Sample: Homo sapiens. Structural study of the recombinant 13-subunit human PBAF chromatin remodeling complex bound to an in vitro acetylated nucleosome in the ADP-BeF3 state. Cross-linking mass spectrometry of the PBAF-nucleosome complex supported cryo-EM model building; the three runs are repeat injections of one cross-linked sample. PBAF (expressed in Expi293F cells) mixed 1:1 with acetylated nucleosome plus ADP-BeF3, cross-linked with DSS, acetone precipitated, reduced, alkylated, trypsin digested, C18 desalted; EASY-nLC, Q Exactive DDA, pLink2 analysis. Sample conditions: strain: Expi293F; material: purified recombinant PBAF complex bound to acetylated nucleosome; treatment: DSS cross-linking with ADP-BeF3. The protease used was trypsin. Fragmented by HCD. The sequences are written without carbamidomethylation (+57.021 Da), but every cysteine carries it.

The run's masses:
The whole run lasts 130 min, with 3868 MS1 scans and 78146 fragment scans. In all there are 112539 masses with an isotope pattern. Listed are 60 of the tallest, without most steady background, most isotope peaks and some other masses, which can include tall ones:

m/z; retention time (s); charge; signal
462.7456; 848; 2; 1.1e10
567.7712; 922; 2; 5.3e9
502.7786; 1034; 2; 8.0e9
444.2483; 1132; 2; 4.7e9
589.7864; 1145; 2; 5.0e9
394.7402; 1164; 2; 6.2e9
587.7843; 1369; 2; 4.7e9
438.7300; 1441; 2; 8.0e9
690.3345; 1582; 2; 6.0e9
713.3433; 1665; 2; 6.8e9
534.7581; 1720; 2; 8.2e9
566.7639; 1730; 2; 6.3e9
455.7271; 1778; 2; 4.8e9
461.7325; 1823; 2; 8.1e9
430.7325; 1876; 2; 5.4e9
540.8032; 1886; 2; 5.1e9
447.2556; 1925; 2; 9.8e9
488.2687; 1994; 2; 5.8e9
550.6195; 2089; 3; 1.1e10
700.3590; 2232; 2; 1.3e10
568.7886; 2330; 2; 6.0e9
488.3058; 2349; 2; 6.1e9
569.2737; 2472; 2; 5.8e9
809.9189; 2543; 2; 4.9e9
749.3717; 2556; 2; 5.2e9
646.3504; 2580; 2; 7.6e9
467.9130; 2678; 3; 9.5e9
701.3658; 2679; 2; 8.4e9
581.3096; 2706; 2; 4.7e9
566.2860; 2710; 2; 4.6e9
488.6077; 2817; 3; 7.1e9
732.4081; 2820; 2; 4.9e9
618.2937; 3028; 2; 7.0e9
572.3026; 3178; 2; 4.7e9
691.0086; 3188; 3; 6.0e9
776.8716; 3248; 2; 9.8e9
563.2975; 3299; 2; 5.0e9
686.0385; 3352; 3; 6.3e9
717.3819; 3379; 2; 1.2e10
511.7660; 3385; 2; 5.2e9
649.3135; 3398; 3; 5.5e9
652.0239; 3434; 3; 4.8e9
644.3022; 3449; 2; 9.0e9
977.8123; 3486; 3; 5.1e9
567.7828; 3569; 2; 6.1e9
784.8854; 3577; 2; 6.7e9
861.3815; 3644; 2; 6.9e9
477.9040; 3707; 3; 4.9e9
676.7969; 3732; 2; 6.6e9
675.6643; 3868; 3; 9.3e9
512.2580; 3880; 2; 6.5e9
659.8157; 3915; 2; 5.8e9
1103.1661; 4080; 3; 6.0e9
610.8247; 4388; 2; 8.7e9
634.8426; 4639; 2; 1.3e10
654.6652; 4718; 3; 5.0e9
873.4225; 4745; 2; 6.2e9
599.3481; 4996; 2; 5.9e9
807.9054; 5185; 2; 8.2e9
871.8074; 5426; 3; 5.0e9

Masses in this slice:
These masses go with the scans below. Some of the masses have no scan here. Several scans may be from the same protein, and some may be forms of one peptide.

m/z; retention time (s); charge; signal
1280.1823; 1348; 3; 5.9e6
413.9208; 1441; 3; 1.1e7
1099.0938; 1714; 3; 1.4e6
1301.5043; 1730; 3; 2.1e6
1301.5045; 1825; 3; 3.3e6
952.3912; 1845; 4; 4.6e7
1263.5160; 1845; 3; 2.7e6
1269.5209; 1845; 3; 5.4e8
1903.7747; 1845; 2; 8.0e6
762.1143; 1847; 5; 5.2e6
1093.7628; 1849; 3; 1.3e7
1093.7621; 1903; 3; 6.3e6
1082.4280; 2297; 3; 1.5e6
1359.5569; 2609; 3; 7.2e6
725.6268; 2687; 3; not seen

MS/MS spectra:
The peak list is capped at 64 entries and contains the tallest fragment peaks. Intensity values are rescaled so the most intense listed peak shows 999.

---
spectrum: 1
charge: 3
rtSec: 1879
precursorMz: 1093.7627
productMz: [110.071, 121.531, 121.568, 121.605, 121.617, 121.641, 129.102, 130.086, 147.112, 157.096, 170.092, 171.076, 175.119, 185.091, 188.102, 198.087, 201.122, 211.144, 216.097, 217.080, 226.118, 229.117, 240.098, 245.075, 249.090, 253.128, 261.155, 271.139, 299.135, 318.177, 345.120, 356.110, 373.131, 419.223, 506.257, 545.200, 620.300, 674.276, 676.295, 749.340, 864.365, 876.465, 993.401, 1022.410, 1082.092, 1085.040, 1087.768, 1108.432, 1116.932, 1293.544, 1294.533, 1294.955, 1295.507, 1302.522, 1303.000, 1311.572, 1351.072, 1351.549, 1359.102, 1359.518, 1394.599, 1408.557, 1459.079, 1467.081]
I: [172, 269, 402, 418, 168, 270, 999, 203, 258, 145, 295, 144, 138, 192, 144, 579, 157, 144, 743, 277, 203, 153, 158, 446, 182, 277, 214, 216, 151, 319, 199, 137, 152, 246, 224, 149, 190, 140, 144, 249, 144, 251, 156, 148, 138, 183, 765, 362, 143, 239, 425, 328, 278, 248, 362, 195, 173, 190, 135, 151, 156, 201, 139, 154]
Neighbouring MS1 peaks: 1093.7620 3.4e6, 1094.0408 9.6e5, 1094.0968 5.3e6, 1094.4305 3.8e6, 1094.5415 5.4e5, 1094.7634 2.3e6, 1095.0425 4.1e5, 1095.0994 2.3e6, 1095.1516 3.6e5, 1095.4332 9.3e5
Annotated peaks:
y1-H2O	129.102
y1-NH3	130.086
y1	147.112
a3	188.102
b3-H2O	198.087
b3	216.097
y2	261.155
y3	318.177
y4	419.223
y5	506.257
b6-H2O	545.200
y6	620.300
b7	676.295
y7	749.340
y8	864.365
y9	993.401
precursor-H2O^3	1087.768
y10	1108.432
y12	1293.544
y13	1394.599
y26^2	1467.081
Leading candidate: GGTMTDLDEQEDESM[Oxidation]ETTGKDEDENSTGNK (90%); or GGTM[Oxidation]TDLDEQEDESMETTGKDEDENSTGNK (5%)
Too few site-determining ions to place the modification firmly.

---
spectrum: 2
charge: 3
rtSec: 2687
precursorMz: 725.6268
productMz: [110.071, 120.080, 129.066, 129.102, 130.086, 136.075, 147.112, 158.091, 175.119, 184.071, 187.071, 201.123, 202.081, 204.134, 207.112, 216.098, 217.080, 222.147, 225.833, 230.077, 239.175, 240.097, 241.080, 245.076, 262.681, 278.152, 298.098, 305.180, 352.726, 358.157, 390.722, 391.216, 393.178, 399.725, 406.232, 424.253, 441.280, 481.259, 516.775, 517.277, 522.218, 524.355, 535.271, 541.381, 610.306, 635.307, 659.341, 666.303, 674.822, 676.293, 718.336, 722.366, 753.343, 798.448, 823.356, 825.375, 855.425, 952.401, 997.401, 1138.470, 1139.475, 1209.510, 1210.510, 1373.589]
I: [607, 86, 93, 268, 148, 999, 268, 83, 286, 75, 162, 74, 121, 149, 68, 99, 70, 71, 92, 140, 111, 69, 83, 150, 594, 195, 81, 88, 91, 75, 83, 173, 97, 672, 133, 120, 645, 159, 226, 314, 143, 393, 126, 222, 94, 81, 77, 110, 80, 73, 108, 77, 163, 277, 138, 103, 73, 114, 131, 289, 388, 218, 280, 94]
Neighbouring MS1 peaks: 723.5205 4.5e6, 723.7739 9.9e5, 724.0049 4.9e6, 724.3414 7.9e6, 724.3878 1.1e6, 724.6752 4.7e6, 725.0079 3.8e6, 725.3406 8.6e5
Annotated peaks:
y1-H2O	129.102
y1-NH3	130.086
y1	147.112
y2	204.134
b3	216.098
y3	305.180
y4	406.232
y5	535.271
y6	666.303
b7	676.293
y7	753.343
y9	997.401
Leading candidate: GGTMTDLDEQEDESMETTGK with an M+1 precursor (90%)

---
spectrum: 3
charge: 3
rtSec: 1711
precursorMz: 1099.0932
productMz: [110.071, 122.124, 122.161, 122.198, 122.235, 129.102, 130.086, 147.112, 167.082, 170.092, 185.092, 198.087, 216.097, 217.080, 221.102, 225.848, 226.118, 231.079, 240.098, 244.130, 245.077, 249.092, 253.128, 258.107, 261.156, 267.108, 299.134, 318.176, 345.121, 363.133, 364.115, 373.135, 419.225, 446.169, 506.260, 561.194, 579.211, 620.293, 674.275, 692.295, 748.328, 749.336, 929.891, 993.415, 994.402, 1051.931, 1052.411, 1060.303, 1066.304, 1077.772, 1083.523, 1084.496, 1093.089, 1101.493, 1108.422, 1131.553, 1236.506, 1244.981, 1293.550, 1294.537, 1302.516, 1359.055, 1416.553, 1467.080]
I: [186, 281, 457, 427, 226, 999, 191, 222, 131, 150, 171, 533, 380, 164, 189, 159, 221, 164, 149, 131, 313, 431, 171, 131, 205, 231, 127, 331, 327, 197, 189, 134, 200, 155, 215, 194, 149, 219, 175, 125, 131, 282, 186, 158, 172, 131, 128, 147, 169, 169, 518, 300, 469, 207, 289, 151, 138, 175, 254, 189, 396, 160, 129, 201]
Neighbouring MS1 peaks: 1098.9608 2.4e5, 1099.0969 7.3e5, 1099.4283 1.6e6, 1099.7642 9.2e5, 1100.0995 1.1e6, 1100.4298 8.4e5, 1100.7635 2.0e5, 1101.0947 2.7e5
Relative to scan 1, this peptide measures about 15.99 Da heavier. The peaks in common include scan 1's y4, y5, y6, y7, y9, y10, y12 and y26^2. Shifted by that mass: scan 1's b7 to 692.295.
Annotated peaks:
y1-H2O	129.102
y1-NH3	130.086
y1	147.112
b3-H2O	198.087
b3	216.097
int. TD	217.080
int. TM[Oxidation]-H2O	231.079
int. EQ-H2O	240.098
y2-NH3	244.130
int. DE	245.077
int. TM[Oxidation]	249.092
int. EQ	258.107
y2	261.156
b4-CH4SO	299.134
y3	318.176
b4-H2O	345.121
b4	363.133
int. M[Oxidation]TD	364.115
int. DEQ	373.135
y4	419.225
b5-H2O	446.169
y5	506.260
b6-H2O	561.194
b6	579.211
y6	620.293
b7-H2O	674.275
b7	692.295
y14^2	748.328
y7	749.336
y17^2	929.891
y9	993.415
y18^2	994.402
y19^2	1051.931
precursor-CH4SO^3	1077.772
precursor-H2O^3	1093.089
y10	1108.422
y22^2	1244.981
y12	1293.550
y23^2	1302.516
y24^2	1359.055
y25^2	1416.553
y26^2	1467.080
Leading candidate: GGTM[Oxidation]TDLDEQEDESM[Oxidation]ETTGKDEDENSTGNK (99%)

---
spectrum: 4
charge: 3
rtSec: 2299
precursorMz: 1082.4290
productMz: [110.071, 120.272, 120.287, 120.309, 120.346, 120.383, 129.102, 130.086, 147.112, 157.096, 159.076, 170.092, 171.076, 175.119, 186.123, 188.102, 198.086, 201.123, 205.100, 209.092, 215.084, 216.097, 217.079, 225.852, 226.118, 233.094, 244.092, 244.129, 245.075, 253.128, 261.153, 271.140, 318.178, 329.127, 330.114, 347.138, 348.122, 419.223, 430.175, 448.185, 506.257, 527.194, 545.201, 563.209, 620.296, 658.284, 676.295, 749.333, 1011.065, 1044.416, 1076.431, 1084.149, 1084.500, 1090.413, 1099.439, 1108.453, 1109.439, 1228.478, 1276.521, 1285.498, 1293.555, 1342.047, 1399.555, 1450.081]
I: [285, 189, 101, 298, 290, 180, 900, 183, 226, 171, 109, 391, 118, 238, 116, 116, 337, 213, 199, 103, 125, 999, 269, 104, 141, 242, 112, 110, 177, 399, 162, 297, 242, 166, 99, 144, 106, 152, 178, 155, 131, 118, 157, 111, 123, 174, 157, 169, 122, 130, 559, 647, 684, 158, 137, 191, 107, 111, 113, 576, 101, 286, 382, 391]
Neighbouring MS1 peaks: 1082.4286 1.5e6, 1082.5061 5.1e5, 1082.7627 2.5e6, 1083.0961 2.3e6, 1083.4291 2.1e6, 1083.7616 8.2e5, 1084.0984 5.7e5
Annotated peaks:
y1-H2O	129.102
y1-NH3	130.086
y1	147.112
int. GT	159.076
int. GK	186.123
a3	188.102
b3-H2O	198.086
int. TM-CO	205.100
int. TM-H2O	215.084
b3	216.097
int. TM	233.094
int. EN	244.092
y2-NH3	244.129
int. DE	245.075
y2	261.153
y3	318.178
b4-H2O	329.127
int. MTD-H2O	330.114
b4	347.138
int. MTD	348.122
y4	419.223
b5-H2O	430.175
b5	448.185
y5	506.257
b6-H2O	545.201
b6	563.209
y6	620.296
b7-H2O	658.284
b7	676.295
y7	749.333
y28^3	1044.416
precursor-H2O^3	1076.431
y10-H2O	1090.413
y20^2	1099.439
y10	1108.453
y12-NH3	1276.521
y23^2	1285.498
y12	1293.555
y24^2	1342.047
y25^2	1399.555
y26^2	1450.081
Leading candidate: GGTMTDLDEQED[Dehydrated]ESMETTGKDEDENSTGNK (15%); or GGTMTDLDEQEDESMET[Dehydrated]TGKDEDENSTGNK (15%); or GGTMTDLDEQEDESMETT[Dehydrated]GKDEDENSTGNK (15%); or GGTMTDLDEQEDES[Dehydrated]METTGKDEDENSTGNK (10%)
Too few site-determining ions to place the modification firmly.

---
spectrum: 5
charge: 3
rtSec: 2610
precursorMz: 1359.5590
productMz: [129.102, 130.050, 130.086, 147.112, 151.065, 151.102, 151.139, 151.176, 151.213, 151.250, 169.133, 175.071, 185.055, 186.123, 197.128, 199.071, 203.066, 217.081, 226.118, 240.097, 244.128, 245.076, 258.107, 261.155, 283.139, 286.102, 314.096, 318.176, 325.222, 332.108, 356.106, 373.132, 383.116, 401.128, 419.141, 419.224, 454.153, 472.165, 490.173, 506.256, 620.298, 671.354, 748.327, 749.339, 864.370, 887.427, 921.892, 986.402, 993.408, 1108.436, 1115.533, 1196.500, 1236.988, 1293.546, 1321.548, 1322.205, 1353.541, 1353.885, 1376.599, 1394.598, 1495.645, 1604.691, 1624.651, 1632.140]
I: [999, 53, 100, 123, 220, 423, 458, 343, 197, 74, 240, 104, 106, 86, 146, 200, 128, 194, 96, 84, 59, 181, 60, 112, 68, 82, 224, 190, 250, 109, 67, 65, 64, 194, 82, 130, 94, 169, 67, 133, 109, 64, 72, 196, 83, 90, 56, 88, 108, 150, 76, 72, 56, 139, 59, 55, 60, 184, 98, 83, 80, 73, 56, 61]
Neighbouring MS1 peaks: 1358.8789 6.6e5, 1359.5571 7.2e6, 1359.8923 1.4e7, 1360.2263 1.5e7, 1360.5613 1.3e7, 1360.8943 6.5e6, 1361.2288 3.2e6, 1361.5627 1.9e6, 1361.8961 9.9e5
Compared with scan 3, this peptide measures about 781.40 Da heavier. Recurring here: scan 3's y4, y5, y6, y7, y9, y10, y12 and y14^2.
Annotated peaks:
y1-H2O	129.102
y1-NH3	130.086
y1	147.112
int. PV-CO	169.133
a2	175.071
b2-H2O	185.055
int. KG	186.123
int. PV	197.128
int. SE-H2O	199.071
b2	203.066
int. SE	217.081
int. EQ-H2O	240.097
y2-NH3	244.128
int. DE	245.076
int. EQ	258.107
y2	261.155
b3-H2O	314.096
y3	318.176
int. PVK	325.222
b3	332.108
int. DEQ	373.132
b4-H2O	401.128
b4	419.141
y4	419.224
b5-H2O	472.165
b5	490.173
y5	506.256
y6	620.298
y14^2	748.327
y7	749.339
y8	864.370
y17^2	921.892
y18^2	986.402
y9	993.408
y10	1108.436
y22^2	1236.988
y12	1293.546
precursor-NH3^3	1353.885
b14	1376.599
y13	1394.598
y14	1495.645
y30^2	1632.140
Leading candidate: DSESAPVKGGTMTDLDEQEDESMETTGKDEDENSTGNK (99%)

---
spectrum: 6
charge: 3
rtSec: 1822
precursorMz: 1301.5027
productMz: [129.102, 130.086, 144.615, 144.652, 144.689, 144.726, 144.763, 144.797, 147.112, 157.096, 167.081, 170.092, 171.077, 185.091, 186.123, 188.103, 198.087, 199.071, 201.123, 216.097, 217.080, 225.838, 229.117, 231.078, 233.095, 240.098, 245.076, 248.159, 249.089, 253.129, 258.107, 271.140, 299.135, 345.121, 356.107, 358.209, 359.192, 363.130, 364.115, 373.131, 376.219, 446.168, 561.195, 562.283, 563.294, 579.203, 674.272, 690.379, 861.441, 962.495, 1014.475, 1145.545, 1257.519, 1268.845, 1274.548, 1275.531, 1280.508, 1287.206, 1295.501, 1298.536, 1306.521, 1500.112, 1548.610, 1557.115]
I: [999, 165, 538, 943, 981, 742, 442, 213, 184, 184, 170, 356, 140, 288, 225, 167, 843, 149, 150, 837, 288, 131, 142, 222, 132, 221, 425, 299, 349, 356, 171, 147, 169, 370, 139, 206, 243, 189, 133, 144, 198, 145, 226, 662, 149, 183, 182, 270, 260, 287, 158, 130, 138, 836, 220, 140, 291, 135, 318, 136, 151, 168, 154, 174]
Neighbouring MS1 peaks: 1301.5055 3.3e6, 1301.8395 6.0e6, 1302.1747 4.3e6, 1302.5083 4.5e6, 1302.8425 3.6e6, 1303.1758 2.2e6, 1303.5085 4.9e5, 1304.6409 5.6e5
Relative to scan 3, this peptide measures about 607.23 Da heavier. Shared peaks include that scan's b3, b4, b6 and y1. Moved by the same mass, divided by the ion's charge: scan 3's y22^2 to 1548.610 (y27^2 here).
Annotated peaks:
y1-H2O	129.102
y1-NH3	130.086
y1	147.112
a3	188.103
b3-H2O	198.087
b3	216.097
y2	248.159
b4-CH4SO	299.135
b4-H2O	345.121
y3-H2O	358.209
y3-NH3	359.192
b4	363.130
int. M[Oxidation]TD	364.115
y3	376.219
b5-H2O	446.168
b6-H2O	561.195
y5	562.283
b6	579.203
b7-H2O	674.272
y6	690.379
y8	861.441
y9	962.495
y11-H3PO4	1145.545
precursor-H3PO4^3	1268.845
precursor-H2O^3	1295.501
y27^2	1548.610
y28-H3PO4^2	1557.115
Leading candidate: GGTM[Oxidation]TDLDEQEDESMETTGKDEDENS[Phospho]TGNKGEQTK (75%)

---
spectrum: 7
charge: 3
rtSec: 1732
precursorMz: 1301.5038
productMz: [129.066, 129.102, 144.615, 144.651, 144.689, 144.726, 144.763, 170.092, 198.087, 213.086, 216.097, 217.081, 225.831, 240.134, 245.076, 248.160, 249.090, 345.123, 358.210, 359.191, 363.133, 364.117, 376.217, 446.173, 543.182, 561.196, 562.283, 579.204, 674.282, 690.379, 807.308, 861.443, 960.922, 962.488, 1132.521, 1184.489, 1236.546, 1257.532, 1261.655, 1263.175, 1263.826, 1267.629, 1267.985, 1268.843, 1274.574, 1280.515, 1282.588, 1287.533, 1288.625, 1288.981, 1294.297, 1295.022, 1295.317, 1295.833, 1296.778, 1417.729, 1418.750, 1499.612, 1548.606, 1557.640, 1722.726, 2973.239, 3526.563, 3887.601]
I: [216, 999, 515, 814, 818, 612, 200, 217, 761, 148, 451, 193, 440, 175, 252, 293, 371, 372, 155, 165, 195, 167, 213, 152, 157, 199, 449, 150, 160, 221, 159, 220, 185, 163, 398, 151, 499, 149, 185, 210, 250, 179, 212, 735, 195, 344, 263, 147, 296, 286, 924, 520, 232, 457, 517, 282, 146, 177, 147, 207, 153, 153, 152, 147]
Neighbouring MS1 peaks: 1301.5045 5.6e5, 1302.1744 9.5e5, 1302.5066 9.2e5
Compared with scan 3, the neutral mass is about 607.23 Da heavier. Recurring here: that scan's b3, b4 and b6. Moved by the same mass, divided by the ion's charge: scan 3's y22^2 to 1548.606 (y27^2 here).
Annotated peaks:
y1-H2O	129.102
b3-H2O	198.087
b3	216.097
y2	248.160
b4-H2O	345.123
y3-H2O	358.210
y3-NH3	359.191
b4	363.133
int. M[Oxidation]TD	364.117
y3	376.217
b5-H2O	446.173
b6-H2O	561.196
y5	562.283
b6	579.204
b7-H2O	674.282
y6	690.379
b8	807.308
y8	861.443
y9	962.488
precursor-H3PO4^3	1268.843
precursor-NH3^3	1295.833
y27-H3PO4^2	1499.612
y27^2	1548.606
Leading candidate: GGTM[Oxidation]TDLDEQEDESMETTGKDEDENS[Phospho]TGNKGEQTK (70%); or GGTM[Oxidation]TDLDEQEDES[Phospho]METTGKDEDENSTGNKGEQTK (10%)
Too few site-determining ions to place the modification firmly.

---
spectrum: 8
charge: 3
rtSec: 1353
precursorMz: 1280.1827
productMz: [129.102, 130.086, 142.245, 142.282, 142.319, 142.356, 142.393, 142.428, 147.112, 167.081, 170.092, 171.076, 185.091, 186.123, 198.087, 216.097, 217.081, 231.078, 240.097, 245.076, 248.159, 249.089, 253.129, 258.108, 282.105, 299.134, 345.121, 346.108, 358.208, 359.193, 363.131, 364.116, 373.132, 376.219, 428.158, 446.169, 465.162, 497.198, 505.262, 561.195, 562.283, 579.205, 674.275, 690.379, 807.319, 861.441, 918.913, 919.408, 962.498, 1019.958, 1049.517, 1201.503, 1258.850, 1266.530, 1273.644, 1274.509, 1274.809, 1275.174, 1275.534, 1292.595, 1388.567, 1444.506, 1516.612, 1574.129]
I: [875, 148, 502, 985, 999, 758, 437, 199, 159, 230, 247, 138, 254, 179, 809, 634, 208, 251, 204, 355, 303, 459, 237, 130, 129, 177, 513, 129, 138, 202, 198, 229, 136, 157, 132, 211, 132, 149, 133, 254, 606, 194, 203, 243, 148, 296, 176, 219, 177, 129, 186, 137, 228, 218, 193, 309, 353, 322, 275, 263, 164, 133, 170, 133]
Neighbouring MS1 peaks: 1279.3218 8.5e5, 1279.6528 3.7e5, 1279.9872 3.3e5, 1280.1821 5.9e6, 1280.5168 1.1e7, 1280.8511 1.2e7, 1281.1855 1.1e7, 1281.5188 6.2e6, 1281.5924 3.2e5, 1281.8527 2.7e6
Against scan 3, the neutral mass is about 543.27 Da heavier. The peaks in common include that scan's b3, b4, b6 and y1. Moved by the same mass, divided by the ion's charge: that scan's y3 to 861.441 (y8 here), y4 to 962.498 (y9 here), y5 to 1049.517 (y10 here), y7 to 1292.595 (y12 here), y14^2 to 1019.958 (y19^2 here).
Annotated peaks:
y1-H2O	129.102
y1-NH3	130.086
y1	147.112
b3-H2O	198.087
b3	216.097
y2	248.159
b4-CH4SO	299.134
b4-H2O	345.121
int. M[Oxidation]TD-H2O	346.108
y3-H2O	358.208
y3-NH3	359.193
b4	363.131
int. M[Oxidation]TD	364.116
int. DEQ	373.132
y3	376.219
b5-H2O	446.169
int. TM[Oxidation]TD	465.162
y4	505.262
b6-H2O	561.195
y5	562.283
b6	579.205
b7-H2O	674.275
y6	690.379
b8	807.319
y8	861.441
y17^2	918.913
y17^2 isotope	919.408
y9	962.498
y19^2	1019.958
y10	1049.517
y22^2	1201.503
precursor-CH4SO^3	1258.850
precursor-NH3^3	1274.509
y12	1292.595
y27^2	1516.612
y28^2	1574.129
Leading candidate: GGTM[Oxidation]TDLDEQEDESM[Oxidation]ETTGKDEDENSTGNKGEQTK (99%)

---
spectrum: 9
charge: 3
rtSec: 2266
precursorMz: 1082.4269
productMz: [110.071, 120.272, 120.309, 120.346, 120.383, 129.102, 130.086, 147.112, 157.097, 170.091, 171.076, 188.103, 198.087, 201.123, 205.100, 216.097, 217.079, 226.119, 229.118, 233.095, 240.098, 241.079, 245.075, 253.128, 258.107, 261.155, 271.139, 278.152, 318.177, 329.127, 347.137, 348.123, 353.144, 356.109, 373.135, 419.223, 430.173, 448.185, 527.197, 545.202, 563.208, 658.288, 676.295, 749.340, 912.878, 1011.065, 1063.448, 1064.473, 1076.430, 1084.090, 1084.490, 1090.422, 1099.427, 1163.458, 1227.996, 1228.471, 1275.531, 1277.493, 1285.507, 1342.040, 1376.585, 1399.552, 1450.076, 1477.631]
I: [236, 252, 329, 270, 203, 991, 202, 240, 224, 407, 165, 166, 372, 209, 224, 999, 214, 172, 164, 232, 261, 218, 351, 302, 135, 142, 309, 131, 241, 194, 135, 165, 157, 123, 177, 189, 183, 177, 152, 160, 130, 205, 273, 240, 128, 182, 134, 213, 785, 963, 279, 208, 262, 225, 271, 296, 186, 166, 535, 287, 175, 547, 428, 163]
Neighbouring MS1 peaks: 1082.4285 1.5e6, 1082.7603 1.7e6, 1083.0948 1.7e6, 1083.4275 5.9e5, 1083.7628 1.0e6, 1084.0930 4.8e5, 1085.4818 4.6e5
Annotated peaks:
y1-H2O	129.102
y1-NH3	130.086
y1	147.112
a3	188.103
b3-H2O	198.087
int. DL-CO	201.123
int. TM-CO	205.100
b3	216.097
int. TD	217.079
int. KD[Dehydrated]	226.119
int. DL	229.118
int. TM	233.095
int. EQ-H2O	240.098
int. DE	245.075
int. EQ	258.107
y2	261.155
y3	318.177
b4-H2O	329.127
b4	347.137
int. MTD	348.123
int. DEQ	373.135
y4	419.223
b5-H2O	430.173
b5	448.185
b6-H2O	545.202
b6	563.208
b7-H2O	658.288
b7	676.295
y7	749.340
y17^2	912.878
precursor-H2O^3	1076.430
y10	1090.422
y20^2	1099.427
y21^2	1163.458
y12	1275.531
y23^2	1285.507
y24^2	1342.040
y13	1376.585
y25^2	1399.552
y26^2	1450.076
y14	1477.631
Leading candidate: GGTMTDLDEQEDESMETTGKD[Dehydrated]EDENSTGNK (35%); or GGTMTDLDEQEDESMETTGKDED[Dehydrated]ENSTGNK (35%); or GGTMTDLDEQEDESMETTGKDE[Dehydrated]DENSTGNK (15%)
Too few site-determining ions to place the modification firmly.

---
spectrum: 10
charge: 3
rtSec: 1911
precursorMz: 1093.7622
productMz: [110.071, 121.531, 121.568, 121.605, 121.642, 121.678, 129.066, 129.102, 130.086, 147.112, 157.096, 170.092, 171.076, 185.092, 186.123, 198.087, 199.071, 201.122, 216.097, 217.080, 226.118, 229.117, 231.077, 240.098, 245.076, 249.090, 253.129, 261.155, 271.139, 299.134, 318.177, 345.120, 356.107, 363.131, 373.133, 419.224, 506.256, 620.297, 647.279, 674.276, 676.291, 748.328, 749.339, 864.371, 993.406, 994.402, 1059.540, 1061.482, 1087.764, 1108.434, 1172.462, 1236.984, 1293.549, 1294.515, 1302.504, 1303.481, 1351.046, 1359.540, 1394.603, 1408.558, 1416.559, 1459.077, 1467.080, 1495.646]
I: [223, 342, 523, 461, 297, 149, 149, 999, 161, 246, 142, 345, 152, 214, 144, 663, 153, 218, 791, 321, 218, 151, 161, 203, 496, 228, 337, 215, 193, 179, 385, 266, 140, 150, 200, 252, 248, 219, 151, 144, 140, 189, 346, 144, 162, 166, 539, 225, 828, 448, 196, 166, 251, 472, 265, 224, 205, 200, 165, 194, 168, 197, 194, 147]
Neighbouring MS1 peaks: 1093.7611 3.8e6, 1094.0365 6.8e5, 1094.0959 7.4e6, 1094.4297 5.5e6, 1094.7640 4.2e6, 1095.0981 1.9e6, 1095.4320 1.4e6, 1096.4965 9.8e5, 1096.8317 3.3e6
Same precursor as scan 1. A modification may sit on another residue here, which would move the fragments between the two sites. Shared peaks include that scan's y5, y6, y7, y8, y9, y10, y12 and y13.
Annotated peaks:
y1-H2O	129.102
y1-NH3	130.086
y1	147.112
int. GK	186.123
b3-H2O	198.087
int. TD-H2O	199.071
int. DL-CO	201.122
b3	216.097
int. TD	217.080
int. DL	229.117
int. TM[Oxidation]-H2O	231.077
int. DE	245.076
int. TM[Oxidation]	249.090
y2	261.155
b4-CH4SO	299.134
y3	318.177
b4-H2O	345.120
b4	363.131
int. DEQ	373.133
y4	419.224
y5	506.256
y6	620.297
y12^2	647.279
b7-H2O	674.276
y14^2	748.328
y7	749.339
y8	864.371
y9	993.406
y9 isotope	994.402
precursor-H2O^3	1087.764
y10	1108.434
y21^2	1172.462
y22^2	1236.984
y12	1293.549
y23^2	1294.515
y24^2	1351.046
y13	1394.603
y25^2	1408.558
y26^2	1459.077
y14	1495.646
Leading candidate: GGTM[Oxidation]TDLDEQEDESMETTGKDEDENSTGNK (99%)

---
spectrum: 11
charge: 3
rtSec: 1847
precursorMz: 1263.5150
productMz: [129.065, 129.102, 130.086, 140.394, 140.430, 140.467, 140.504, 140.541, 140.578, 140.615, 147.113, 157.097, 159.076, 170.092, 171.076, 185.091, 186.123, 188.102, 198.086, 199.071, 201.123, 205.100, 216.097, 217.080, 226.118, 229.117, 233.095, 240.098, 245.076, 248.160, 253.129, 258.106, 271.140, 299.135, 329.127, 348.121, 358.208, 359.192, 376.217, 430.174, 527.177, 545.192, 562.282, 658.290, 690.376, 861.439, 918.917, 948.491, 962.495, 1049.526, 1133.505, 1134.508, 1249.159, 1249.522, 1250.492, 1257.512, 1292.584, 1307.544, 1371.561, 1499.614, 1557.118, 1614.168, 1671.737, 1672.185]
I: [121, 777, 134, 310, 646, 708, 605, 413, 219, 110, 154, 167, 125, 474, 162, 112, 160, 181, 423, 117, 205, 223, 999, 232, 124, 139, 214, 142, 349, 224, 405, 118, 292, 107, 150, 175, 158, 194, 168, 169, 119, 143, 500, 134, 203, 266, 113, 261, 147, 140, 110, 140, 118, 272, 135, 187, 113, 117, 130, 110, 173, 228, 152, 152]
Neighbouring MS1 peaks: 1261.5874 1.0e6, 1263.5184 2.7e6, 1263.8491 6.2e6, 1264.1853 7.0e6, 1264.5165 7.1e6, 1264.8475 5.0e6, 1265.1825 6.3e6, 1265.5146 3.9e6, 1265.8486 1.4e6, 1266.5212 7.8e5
Annotated peaks: no ion series assigned
Leading candidate: unknown

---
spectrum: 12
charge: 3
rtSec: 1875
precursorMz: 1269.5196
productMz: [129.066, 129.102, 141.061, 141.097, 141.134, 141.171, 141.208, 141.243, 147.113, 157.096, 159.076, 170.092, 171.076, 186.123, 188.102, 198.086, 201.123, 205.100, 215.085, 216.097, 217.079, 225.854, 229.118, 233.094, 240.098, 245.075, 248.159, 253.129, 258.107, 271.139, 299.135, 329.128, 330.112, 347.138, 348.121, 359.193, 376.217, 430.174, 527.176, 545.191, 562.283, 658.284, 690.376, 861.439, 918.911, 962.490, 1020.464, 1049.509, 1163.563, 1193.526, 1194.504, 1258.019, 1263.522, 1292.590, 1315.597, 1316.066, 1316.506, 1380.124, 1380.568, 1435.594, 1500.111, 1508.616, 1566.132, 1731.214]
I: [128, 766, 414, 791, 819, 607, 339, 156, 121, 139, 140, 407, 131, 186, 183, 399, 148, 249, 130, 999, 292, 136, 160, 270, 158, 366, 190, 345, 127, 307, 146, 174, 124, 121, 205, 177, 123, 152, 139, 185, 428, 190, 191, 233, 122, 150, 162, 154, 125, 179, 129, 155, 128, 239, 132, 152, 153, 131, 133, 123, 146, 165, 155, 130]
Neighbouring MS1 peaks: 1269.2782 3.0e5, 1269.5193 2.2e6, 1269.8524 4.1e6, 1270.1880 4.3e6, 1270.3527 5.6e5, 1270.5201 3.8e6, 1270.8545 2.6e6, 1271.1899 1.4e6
Relative to scan 8, this peptide measures about 31.99 Da lighter. Shared peaks include that scan's y3, y5, y6, y8, y9, y10, y12 and y17^2.
Annotated peaks:
y1-H2O	129.102
y1	147.113
a3	188.102
b3-H2O	198.086
b3	216.097
y2	248.159
b4-H2O	329.128
int. MTD-H2O	330.112
b4	347.138
int. MTD	348.121
y3-NH3	359.193
y3	376.217
b5-H2O	430.174
y5	562.283
b7-H2O	658.284
y6	690.376
y8	861.439
y17^2	918.911
y9	962.490
y10	1049.509
y11	1163.563
y22^2	1193.526
y23^2	1258.019
precursor-H2O^3	1263.522
y12	1292.590
y26-NH3^2	1435.594
y27-NH3^2	1500.111
y27^2	1508.616
y28^2	1566.132
Leading candidate: GGTMTDLDEQEDESMETTGKDEDENSTGNKGEQTK (99%)

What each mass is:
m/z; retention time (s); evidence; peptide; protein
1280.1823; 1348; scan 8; GGTM[Oxidation]TDLDEQEDESM[Oxidation]ETTGKDEDENSTGNKGEQTK; SMARCC2
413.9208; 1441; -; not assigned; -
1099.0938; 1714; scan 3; GGTM[Oxidation]TDLDEQEDESM[Oxidation]ETTGKDEDENSTGNK; SMARCC2
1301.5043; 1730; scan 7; GGTM[Oxidation]TDLDEQEDESMETTGKDEDENS[Phospho]TGNKGEQTK (uncertain); SMARCC2, if the peptide is right
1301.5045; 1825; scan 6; GGTM[Oxidation]TDLDEQEDESMETTGKDEDENS[Phospho]TGNKGEQTK (uncertain); SMARCC2, if the peptide is right
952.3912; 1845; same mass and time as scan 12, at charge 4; GGTMTDLDEQEDESMETTGKDEDENSTGNKGEQTK; SMARCC2
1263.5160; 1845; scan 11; not assigned; -
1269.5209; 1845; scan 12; GGTMTDLDEQEDESMETTGKDEDENSTGNKGEQTK; SMARCC2
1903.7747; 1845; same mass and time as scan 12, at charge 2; GGTMTDLDEQEDESMETTGKDEDENSTGNKGEQTK; SMARCC2
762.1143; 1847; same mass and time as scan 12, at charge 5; GGTMTDLDEQEDESMETTGKDEDENSTGNKGEQTK; SMARCC2
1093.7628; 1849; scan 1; GGTMTDLDEQEDESM[Oxidation]ETTGKDEDENSTGNK (site uncertain); SMARCC2
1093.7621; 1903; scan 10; GGTM[Oxidation]TDLDEQEDESMETTGKDEDENSTGNK; SMARCC2
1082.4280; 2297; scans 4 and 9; GGTMTDLDEQEDESMETTGKD[Dehydrated]EDENSTGNK (site uncertain); SMARCC2
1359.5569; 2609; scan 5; DSESAPVKGGTMTDLDEQEDESMETTGKDEDENSTGNK; SMARCC2
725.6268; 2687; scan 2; GGTMTDLDEQEDESMETTGK with an M+1 precursor; SMARCC2

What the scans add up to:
- Scans 1, 2, 3, 5, 8, 9, 10 and 12: 4 peptides of SWI/SNF complex subunit SMARCC2 (SMARCC2, Q8TAQ2). These scans cover residues 366-408 of its 1214 residues. Scans 4, 6 and 7 may belong here too.